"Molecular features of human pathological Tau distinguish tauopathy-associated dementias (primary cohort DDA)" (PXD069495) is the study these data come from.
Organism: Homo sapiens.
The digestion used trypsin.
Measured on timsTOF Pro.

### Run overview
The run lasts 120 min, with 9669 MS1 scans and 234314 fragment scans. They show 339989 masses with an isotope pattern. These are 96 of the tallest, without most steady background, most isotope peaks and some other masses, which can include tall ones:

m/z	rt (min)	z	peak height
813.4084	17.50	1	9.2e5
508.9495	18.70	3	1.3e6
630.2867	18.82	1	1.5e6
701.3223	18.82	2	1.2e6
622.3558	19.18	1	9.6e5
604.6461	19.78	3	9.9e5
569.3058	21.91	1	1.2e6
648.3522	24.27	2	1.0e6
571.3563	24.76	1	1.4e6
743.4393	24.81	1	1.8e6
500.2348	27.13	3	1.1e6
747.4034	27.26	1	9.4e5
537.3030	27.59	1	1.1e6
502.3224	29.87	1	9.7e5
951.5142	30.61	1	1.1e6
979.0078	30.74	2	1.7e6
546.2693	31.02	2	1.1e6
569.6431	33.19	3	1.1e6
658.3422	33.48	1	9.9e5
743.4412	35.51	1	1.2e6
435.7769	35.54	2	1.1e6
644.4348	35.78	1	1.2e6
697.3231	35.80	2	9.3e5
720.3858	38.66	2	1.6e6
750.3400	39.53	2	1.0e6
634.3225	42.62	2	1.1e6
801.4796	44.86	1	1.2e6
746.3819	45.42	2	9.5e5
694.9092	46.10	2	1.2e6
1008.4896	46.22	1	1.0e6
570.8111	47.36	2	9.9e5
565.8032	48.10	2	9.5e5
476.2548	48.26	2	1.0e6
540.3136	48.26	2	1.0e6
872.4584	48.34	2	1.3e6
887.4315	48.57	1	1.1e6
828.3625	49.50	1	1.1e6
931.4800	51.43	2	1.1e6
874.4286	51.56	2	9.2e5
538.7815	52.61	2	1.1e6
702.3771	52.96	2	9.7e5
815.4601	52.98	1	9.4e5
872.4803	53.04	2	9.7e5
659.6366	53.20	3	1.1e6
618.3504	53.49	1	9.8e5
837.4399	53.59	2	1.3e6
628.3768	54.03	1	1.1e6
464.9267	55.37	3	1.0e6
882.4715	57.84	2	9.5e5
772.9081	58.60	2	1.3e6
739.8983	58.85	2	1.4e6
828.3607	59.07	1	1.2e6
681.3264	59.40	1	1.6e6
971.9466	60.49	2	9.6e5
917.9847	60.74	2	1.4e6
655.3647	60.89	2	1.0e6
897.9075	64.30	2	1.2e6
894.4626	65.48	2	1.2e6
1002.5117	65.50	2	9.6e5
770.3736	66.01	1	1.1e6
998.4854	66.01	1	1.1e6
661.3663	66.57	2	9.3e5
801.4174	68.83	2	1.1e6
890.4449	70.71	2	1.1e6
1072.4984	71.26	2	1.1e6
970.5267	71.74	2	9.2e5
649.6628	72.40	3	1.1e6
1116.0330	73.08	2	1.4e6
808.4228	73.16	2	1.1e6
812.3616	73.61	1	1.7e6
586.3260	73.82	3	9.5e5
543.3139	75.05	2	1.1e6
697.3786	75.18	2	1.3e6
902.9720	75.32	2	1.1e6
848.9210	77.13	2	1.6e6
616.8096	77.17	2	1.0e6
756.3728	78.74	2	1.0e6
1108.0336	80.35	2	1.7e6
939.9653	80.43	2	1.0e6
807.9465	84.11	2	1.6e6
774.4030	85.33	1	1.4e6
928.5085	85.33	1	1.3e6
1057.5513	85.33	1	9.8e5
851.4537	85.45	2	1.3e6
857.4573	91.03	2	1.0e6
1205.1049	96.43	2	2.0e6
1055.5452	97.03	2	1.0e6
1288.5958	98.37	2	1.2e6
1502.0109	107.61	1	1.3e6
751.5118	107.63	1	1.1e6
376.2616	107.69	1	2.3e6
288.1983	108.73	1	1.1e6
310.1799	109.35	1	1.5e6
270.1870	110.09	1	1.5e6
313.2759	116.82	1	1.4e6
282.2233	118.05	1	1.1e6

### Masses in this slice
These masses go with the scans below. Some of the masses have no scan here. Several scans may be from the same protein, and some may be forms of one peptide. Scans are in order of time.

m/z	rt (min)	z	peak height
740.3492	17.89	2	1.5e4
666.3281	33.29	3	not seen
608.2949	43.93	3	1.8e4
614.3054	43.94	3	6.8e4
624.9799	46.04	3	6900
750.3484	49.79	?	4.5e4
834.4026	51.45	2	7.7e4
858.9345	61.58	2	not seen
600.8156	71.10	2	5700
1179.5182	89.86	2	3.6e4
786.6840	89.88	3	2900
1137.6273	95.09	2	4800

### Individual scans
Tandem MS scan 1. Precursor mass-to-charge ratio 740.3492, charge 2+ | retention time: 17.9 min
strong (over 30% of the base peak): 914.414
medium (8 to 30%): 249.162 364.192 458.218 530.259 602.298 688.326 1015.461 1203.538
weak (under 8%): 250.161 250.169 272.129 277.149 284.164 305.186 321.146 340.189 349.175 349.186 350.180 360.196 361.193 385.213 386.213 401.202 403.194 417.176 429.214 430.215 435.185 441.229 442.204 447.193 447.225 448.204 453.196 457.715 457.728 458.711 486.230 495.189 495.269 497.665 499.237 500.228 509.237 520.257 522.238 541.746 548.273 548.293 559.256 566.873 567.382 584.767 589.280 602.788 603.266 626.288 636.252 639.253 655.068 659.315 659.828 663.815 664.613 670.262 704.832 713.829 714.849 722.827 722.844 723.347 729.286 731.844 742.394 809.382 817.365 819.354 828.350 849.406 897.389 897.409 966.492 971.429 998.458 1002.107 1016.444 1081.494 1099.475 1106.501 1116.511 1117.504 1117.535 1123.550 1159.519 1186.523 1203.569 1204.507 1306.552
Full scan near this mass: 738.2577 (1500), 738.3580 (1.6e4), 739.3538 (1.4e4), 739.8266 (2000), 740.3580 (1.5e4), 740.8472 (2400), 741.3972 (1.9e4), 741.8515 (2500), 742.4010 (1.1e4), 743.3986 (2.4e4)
Marked peaks: y3 +HC(+71.04)R (486.23); y5 +TT (688.33); y6 +E (817.37); y7 +P (914.41); y7²⁺ (457.72); y8 +T (1015.46); y9 +T (1116.51); y10 +S (1203.54); b3 +YLS (364.19); y7-NH3 (897.39); y8-H2O²⁺ (499.24); y9-NH3 (1099.48); y10-NH3 (1186.52); b4-H2O (447.23); b5-H2O (548.27); a2 (249.16); prec-NH3²⁺ (731.84)
Sequence: YLSTTPETTHC(+71.04)R [near certain]

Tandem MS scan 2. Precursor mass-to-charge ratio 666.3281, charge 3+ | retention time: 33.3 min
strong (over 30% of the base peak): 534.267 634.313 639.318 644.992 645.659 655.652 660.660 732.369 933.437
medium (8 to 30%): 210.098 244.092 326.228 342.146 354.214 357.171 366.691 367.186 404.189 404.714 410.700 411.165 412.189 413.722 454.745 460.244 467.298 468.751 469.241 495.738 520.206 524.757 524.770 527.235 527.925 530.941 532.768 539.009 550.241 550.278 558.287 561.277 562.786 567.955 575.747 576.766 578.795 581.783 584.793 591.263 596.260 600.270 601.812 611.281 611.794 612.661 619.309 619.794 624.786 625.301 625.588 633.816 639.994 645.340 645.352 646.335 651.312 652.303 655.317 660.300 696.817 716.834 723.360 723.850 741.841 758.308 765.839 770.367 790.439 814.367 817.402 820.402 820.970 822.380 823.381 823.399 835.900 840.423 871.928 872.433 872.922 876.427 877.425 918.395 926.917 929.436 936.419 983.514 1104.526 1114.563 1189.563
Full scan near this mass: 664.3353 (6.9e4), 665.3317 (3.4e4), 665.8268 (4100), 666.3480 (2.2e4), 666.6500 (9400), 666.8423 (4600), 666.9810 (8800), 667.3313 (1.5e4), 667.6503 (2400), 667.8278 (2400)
Marked peaks: no assignments
Sequence: unknown

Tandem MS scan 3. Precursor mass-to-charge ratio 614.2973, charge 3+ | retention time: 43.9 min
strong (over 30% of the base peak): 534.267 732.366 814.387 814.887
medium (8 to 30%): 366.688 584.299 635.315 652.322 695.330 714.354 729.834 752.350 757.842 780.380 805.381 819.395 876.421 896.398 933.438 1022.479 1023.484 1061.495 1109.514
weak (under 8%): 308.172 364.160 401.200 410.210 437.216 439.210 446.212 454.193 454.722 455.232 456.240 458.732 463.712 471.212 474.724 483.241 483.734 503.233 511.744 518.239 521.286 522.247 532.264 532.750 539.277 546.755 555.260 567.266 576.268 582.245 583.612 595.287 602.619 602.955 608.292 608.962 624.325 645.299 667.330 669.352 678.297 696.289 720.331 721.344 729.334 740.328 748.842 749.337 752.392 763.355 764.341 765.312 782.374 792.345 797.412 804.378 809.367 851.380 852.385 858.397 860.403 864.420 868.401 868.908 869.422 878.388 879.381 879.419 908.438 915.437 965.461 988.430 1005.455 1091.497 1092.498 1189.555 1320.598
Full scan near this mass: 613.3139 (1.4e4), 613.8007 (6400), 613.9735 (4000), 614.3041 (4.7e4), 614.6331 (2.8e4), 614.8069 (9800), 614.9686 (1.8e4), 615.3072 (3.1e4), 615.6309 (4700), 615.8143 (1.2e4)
Marked peaks: y3 +FDR (437.22); y4 +P (534.27); y5 +T (635.32); y6 +P (732.37); y6²⁺ (366.69); y7 +S (819.40); y7²⁺ (410.21); y8 +G (876.42); y9 +G (933.44); y10 +Q (1061.50); y11 +Q (1189.56); y11²⁺ (595.29); y12 +M (1320.60); y13²⁺ +H (729.33); y14²⁺ +G (757.84); y15²⁺ +L (814.39); b5 (521.29); b6 +M (652.32); b7 +Q (780.38); b8 +Q (908.44); b8²⁺ (454.72); b9 +G (965.46); b9²⁺ (483.24); b10 +G (1022.48); b10²⁺ (511.74); b11 +S (1109.51); b11²⁺ (555.26); y6-H2O (714.35); y7-H2O²⁺ (401.20); y8-H2O (858.40); y9-H2O (915.44); y10-H2O²⁺ (522.25); y13-H2O²⁺ (720.33); y14-H2O²⁺ (748.84); y14-NH3²⁺ (749.34); y15-H2O²⁺ (805.38); b7-NH3 (763.36); b8-NH3²⁺ (446.21); b9-NH3²⁺ (474.72); b10-NH3 (1005.46); b10-NH3²⁺ (503.23); b11-H2O (1091.50); b11-NH3 (1092.50); b11-NH3²⁺ (546.76); b13-H2O²⁺ (645.30); a6 (624.33); prec-H2O³⁺ (608.29); int. LGH (308.17); int. LGHM (439.21); y13²⁺ M+1 (729.83); y15²⁺ M+1 (814.89); b10 M+1 (1023.48)
Sequence: NVLGHMQQGGSPTPFDR [near certain]

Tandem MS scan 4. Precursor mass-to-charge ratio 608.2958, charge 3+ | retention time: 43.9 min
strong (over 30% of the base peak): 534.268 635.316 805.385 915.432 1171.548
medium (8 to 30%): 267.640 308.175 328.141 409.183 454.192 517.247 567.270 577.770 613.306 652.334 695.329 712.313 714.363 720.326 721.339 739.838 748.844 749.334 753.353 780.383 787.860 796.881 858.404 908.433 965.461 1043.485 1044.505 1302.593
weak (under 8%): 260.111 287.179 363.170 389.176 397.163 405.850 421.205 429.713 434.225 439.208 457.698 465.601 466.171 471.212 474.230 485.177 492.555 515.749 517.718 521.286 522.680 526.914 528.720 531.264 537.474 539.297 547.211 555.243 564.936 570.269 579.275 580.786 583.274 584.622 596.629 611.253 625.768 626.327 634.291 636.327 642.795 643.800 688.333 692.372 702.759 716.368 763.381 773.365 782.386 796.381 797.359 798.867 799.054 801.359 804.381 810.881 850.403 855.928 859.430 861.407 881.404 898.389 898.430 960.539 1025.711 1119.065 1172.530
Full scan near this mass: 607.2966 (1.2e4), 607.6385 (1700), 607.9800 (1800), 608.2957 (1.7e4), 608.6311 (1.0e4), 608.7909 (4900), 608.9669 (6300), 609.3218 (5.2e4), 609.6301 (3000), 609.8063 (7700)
Compared with scan 3, the neutral mass is about 18.00 Da lighter. The peaks in common include scan 3's b5, b6, b7, b8, b9, y4 and y5. Shifted by that mass: scan 3's y8 to 858.40, y9 to 915.43, y10 to 1043.49, y11 to 1171.55, y12 to 1302.59.
Marked peaks: y4 (534.27); y4²⁺ (267.64); y5 +T (635.32); y8 +GS(-18.01)P (858.40); y8²⁺ (429.71); y9 +G (915.43); y10 +Q (1043.49); y11 +Q (1171.55); y12 +M (1302.59); y13²⁺ +H (720.33); y14²⁺ +G (748.84); y15²⁺ +L (805.39); b5 (521.29); b6 +M (652.33); b7 +Q (780.38); b8 +Q (908.43); b9 +G (965.46); y4-NH3 (517.25); y6-H2O (714.36); y9-NH3 (898.39); y11-NH3²⁺ (577.77); y12-H2O²⁺ (642.80); y14-H2O²⁺ (739.84); y15-H2O²⁺ (796.38); y15-NH3²⁺ (796.88); b9-H2O²⁺ (474.23); int. HMQ (397.16)
Sequence: NVLGHMQQGGS(-18.01)PTPFDR [likely]; else NVLGHMQQGGSPT(-18.01)PFDR [long shot]

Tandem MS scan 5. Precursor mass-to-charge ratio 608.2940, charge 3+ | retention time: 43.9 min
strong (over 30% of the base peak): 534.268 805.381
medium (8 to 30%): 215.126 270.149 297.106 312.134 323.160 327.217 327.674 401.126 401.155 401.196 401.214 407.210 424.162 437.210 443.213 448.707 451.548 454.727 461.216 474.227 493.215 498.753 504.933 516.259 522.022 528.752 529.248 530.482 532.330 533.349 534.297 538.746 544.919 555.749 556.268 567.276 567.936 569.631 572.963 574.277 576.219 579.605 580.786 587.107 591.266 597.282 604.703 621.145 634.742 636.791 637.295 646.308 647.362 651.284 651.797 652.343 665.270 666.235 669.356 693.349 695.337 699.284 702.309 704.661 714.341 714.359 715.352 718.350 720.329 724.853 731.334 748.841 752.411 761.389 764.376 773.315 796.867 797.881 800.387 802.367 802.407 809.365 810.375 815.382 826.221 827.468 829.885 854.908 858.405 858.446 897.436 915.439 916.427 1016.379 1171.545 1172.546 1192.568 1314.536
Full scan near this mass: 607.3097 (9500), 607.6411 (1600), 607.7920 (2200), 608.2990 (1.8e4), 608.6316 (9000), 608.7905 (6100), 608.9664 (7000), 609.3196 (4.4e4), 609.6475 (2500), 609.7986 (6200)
Compared with scan 3, the neutral mass is about 18.01 Da lighter. The peaks in common include that scan's b8²⁺, y3 and y4. Shifted by that mass, divided by the ion's charge: that scan's y6 to 714.36, y7²⁺ to 401.20, y8 to 858.41, y9 to 915.44, y11 to 1171.55.
Marked peaks: y3 +FDR (437.21); y4 +P (534.27); y6 +PT(-18.01) (714.36); y7²⁺ +S (401.20); y8 +G (858.41); y9 +G (915.44); y11 +QQ (1171.55); y12²⁺ +M (651.80); y13²⁺ +H (720.33); y14²⁺ +G (748.84); y15²⁺ +L (805.38); y16²⁺ +V (854.91); b8²⁺ (454.73); y4-H2O (516.26); y9-H2O (897.44); y15-NH3²⁺ (796.87); b9-H2O²⁺ (474.23); b13-NH3²⁺ (636.79); b13-NH3²⁺ M+1 (637.30); y11 M+1 (1172.55)
Sequence: NVLGHMQQGGSPT(-18.01)PFDR [likely]; else NVLGHMQQGGS(-18.01)PTPFDR [long shot]

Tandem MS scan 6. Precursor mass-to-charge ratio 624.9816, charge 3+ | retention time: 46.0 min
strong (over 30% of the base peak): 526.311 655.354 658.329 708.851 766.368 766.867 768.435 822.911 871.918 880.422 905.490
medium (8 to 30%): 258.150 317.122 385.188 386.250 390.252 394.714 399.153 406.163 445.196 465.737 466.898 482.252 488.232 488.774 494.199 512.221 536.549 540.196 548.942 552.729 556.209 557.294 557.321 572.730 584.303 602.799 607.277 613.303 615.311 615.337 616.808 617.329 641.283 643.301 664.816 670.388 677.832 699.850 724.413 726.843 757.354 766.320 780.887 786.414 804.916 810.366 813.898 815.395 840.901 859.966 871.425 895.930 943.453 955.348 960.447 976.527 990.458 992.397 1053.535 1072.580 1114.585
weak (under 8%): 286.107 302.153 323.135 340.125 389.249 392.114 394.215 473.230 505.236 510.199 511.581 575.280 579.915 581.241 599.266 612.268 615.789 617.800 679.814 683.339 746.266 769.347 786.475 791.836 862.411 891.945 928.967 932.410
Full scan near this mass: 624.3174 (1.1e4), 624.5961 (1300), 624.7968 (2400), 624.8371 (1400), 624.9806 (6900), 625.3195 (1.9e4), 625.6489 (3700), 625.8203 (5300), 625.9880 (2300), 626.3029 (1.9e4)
Marked peaks: y3 +ITR (389.25); y4 +H (526.31); y5 +E (655.35); y6 +L (768.44); y7 +H (905.49); y8 +A (976.53); y8²⁺ (488.77); y9²⁺ +H (557.29); y11²⁺ +SD (658.33); y12²⁺ +T (708.85); y13²⁺ +D (766.37); y14²⁺ +L (822.91); y14³⁺ (548.94); y15²⁺ +D (880.42); y12-H2O²⁺ (699.85); y13-H2O²⁺ (757.35); y14-H2O²⁺ (813.90); y15-H2O²⁺ (871.43); y15-NH3²⁺ (871.92); b15-H2O²⁺ (840.90); int. SDH (340.13); int. DLDT (445.20); y13²⁺ M+1 (766.87)
Sequence: IDLDTSDHAHLEHITR [near certain]

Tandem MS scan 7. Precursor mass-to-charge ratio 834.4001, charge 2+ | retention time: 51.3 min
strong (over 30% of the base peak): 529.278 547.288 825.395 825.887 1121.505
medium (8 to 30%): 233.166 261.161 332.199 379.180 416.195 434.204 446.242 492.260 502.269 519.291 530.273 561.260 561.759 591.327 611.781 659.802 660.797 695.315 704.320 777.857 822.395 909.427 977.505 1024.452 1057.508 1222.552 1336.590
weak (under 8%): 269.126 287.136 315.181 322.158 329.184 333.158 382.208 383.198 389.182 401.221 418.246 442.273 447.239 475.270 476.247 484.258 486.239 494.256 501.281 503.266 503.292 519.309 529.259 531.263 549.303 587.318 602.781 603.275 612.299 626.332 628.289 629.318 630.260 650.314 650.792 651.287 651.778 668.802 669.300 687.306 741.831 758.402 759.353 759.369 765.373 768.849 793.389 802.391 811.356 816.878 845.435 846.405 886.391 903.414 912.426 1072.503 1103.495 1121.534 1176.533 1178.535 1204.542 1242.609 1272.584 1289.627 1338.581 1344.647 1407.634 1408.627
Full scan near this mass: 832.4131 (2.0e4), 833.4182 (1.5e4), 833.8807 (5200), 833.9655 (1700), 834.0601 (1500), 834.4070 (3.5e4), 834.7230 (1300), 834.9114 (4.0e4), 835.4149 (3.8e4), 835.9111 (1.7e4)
Marked peaks: y2 +M(+15.99)R (322.16); y3 +G (379.18); y4 +L (492.26); y5 +V (591.33); y6 +C(+71.04) (765.37); y7 +G (822.40); y8 +S (909.43); y9 +D (1024.45); y10 +P (1121.51); y10²⁺ (561.26); y11 +T (1222.55); y11²⁺ (611.78); y12 +N (1336.59); y12²⁺ (668.80); y13 +A (1407.63); y13²⁺ (704.32); y14²⁺ +F (777.86); b2 +IF (261.16); b3 +A (332.20); b4 +N (446.24); b5 +T (547.29); b7 +PD (759.37); b8 +S (846.41); b9 +G (903.41); b11 +C(+71.04)V (1176.53); b12 +L (1289.63); y7-CH4SO (758.40); y8-CH4SO (845.44); y10-CH4SO (1057.51); y10-H2O (1103.50); y10-CH4SO²⁺ (529.26); y11-H2O (1204.54); y11-H2O²⁺ (602.78); y11-NH3²⁺ (603.28); y12-H2O²⁺ (659.80); y13-H2O²⁺ (695.32); y14-H2O²⁺ (768.85); b5-H2O (529.28); b6-H2O (626.33); b9-NH3 (886.39); b12-NH3 (1272.58); a2 (233.17); a4 (418.25); a5 (519.29); prec-H2O²⁺ (825.40); prec-NH3²⁺ (825.89); int. ANT-H2O (269.13); int. ANT (287.14); int. FAN (333.16); int. FANT (434.20); y10²⁺ M+1 (561.76); y12²⁺ M+1 (669.30); y13 M+1 (1408.63)
Sequence: IFANTPDSGC(+71.04)VLGM(+15.99)R [near certain]

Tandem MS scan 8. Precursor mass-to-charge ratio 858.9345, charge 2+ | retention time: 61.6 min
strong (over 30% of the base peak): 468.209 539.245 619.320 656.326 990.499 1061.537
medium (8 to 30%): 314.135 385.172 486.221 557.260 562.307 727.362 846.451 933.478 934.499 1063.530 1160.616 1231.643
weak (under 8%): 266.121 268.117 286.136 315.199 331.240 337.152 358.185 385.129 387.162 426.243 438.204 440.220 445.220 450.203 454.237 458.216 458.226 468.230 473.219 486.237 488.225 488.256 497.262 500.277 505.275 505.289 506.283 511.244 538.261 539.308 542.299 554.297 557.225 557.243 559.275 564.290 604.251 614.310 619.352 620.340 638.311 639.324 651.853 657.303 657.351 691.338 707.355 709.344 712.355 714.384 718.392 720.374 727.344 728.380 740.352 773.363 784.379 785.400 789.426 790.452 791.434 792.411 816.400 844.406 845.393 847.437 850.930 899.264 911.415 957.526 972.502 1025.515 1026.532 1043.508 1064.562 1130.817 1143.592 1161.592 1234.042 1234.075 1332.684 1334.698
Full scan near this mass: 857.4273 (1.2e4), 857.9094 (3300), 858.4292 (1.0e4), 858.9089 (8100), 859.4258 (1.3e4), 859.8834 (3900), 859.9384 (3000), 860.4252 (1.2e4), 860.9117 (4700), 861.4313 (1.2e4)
Marked peaks: y3 +LAK (331.24); y4 +C(+71.04) (505.28); y5 +G (562.31); y6 +G (619.32); y7 +V (718.39); y8 +A (789.43); y9 +G (846.45); y10 +S (933.48); y11 +G (990.50); y12 +A (1061.54); y13 +V (1160.62); y14 +A (1231.64); y15 +T (1332.68); b3 +(+42.01)-AAE (314.14); b4 +A (385.17); b5 +T (486.22); b6 +A (557.26); b7 +V (656.33); b8 +A (727.36); b9 +G (784.38); y4-NH3 (488.26); y11-H2O (972.50); y13-NH3 (1143.59); b5-H2O (468.21); b6-H2O (539.25); b7-H2O (638.31); b8-H2O (709.34); a3 (286.14); a5 (458.23)
Sequence: (+42.01)-AAEATAVAGSGAVGGC(+71.04)LAK [near certain]

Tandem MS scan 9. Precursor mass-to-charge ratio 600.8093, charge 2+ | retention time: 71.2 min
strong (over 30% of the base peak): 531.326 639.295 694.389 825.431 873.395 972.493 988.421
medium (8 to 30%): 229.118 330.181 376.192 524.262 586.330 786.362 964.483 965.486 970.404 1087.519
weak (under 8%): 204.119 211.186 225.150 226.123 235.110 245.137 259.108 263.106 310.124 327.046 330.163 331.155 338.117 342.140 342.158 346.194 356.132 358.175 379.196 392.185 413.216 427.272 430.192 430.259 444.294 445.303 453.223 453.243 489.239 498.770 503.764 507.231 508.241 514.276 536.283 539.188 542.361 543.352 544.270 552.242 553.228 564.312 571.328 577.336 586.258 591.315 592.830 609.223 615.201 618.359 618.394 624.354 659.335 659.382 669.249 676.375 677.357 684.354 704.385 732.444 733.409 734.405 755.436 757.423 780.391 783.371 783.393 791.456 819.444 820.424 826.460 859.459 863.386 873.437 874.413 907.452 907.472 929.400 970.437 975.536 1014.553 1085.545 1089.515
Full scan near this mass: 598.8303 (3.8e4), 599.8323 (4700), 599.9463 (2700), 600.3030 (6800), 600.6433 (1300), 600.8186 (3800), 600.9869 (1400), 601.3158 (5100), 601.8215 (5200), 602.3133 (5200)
Marked peaks: y4 (444.29); y5 +S (531.33); y6 +Y (694.39); y7 +M (825.43); y7²⁺ (413.22); y8 +F (972.49); y9 +D (1087.52); y9²⁺ (544.27); b2 +ID (229.12); b3 +F (376.19); b4 +M (507.23); y4-NH3 (427.27); y6-H2O (676.38); y6-NH3 (677.36); b3-H2O (358.18)
Sequence: IDFMYSGVLR [near certain]

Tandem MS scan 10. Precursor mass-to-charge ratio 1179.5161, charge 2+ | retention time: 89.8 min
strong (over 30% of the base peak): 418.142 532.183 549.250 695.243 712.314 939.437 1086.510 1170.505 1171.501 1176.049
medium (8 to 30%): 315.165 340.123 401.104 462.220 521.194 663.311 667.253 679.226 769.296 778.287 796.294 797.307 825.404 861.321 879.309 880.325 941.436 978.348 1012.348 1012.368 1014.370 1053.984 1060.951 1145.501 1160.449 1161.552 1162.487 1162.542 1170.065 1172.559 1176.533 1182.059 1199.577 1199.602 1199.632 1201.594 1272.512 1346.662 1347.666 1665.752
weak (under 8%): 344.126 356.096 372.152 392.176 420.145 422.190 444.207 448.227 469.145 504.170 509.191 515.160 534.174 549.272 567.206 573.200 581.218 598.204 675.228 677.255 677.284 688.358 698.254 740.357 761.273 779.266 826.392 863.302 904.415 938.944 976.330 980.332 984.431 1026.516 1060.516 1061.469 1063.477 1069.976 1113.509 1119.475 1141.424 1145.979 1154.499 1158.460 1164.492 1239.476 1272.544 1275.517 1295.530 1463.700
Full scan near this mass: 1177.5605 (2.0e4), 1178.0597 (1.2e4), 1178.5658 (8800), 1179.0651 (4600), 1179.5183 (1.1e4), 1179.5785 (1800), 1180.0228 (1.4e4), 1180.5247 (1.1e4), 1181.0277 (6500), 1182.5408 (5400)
Marked peaks: y4 (462.22); y5 +S (549.25); y6 +Y (712.31); y7 +L (825.40); y8 +N (939.44); y9 +F (1086.51); y10 +I (1199.60); y11 +F (1346.66); b3 +C(+71.04)NE (418.14); b4 +N (532.18); b5 +Y (695.24); b6 +T (796.29); b8 +TD (1012.37); b10 +FI (1272.51); y3-H2O (315.17); y4-H2O (444.21); b4-NH3 (515.16); b6-H2O (778.29); b6-NH3 (779.27); b7-NH3 (880.33); b9-H2O (1141.42); a5 (667.25); prec-H2O²⁺ (1170.51); int. YSEE (509.19)
Sequence: C(+71.04)NENYTTDFIFNLYSEEGK [near certain]

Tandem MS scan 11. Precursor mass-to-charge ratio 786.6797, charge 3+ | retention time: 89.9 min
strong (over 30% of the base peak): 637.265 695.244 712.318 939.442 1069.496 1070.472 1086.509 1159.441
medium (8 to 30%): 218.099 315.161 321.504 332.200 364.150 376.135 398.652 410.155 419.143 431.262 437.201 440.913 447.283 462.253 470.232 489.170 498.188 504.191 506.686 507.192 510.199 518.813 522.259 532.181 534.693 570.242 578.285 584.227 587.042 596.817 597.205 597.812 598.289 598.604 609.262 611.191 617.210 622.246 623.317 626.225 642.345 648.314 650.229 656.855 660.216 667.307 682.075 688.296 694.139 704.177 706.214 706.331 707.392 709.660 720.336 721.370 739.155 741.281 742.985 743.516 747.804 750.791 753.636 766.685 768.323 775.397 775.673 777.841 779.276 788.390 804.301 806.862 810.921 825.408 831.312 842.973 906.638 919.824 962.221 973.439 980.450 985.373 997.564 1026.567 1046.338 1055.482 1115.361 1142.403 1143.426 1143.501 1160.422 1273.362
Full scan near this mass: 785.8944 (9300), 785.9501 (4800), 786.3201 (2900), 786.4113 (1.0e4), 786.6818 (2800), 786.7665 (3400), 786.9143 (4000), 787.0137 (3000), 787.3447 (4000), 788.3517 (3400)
Same neutral mass as scan 10, in a different charge state and at about the same time. Shared peaks include that scan's b4, b5, y6, y7, y8 and y9.
Marked peaks: y6 (712.32); y7 +L (825.41); y8 +N (939.44); y8²⁺ (470.23); y9 +F (1086.51); b4 (532.18); b5 +Y (695.24); b9 (1159.44); y3-H2O (315.16); y9-NH3 (1069.50); b6-NH3 (779.28); b9-NH3 (1142.40); a4 (504.19); int. TDF (364.15)
Sequence: C(+71.04)NENYTTDFIFNLYSEEGK [very likely]

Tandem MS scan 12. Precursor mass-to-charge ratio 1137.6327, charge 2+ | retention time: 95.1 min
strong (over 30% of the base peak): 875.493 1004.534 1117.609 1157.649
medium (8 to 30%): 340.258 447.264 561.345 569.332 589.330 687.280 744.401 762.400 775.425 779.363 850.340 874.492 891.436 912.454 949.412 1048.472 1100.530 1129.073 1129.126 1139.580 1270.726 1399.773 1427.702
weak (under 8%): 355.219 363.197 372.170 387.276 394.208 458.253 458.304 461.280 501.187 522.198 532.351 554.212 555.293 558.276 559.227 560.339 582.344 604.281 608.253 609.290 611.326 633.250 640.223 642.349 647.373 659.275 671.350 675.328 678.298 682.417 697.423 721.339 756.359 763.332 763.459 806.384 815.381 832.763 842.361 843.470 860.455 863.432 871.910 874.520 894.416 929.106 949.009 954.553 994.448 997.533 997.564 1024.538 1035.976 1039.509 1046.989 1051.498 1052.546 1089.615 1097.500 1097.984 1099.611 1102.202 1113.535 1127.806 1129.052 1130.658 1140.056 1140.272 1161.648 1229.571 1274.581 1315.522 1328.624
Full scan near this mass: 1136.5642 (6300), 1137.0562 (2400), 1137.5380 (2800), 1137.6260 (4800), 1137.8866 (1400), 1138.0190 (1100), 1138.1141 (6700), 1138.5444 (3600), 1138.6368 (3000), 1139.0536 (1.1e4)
Marked peaks: y4 (461.28); y5 +Q (589.33); y7 +SV (775.43); y8 +V (874.49); y11 +PSV (1157.65); y12 +I (1270.73); y13 +E (1399.77); y19²⁺ (1024.54); b3 +LLL (340.26); b5 +GY (560.34); b6 +S (647.37); b7 +D (762.40); b8 +I (875.49); b9 +E (1004.53); b10 +I (1117.61); b7-H2O (744.40); b10-H2O (1099.61); a10 (1089.62); prec-NH3²⁺ (1129.13)
Sequence: LLLGYSDIEIPSVVSVQSVQK [near certain]

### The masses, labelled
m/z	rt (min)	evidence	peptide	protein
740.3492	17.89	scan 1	YLSTTPETTHC(+71.04)R	ZBTB20
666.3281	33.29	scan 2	no label	-
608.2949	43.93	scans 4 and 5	NVLGHMQQGGSPT(-18.01)PFDR (site uncertain)	PFKM
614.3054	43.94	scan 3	NVLGHMQQGGSPTPFDR	PFKM
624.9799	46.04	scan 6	IDLDTSDHAHLEHITR	PFKM
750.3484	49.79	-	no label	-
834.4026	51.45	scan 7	IFANTPDSGC(+71.04)VLGM(+15.99)R	PFKM
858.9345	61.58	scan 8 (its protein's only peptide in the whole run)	(+42.01)-AAEATAVAGSGAVGGC(+71.04)LAK	CHKB (rests on one peptide)
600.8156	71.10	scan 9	IDFMYSGVLR	ZBTB20
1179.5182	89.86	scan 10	C(+71.04)NENYTTDFIFNLYSEEGK	PFKM
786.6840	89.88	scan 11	C(+71.04)NENYTTDFIFNLYSEEGK	PFKM
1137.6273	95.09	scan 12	LLLGYSDIEIPSVVSVQSVQK	ZBTB20

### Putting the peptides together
- Scans 1, 9 and 12: 3 peptides of Zinc finger and BTB domain-containing protein 20 (ZBTB20, Q9HC78). These scans cover residues 133-153, 155-164 and 301-312 of its 741 residues.
- Scans 3, 5, 6, 7, 10 and 11: 4 peptides of ATP-dependent 6-phosphofructokinase, muscle type (PFKM, P08237). These scans cover residues 631-649, 657-673, 700-714 and 757-772 of its 780 residues. Scan 4 may belong here too.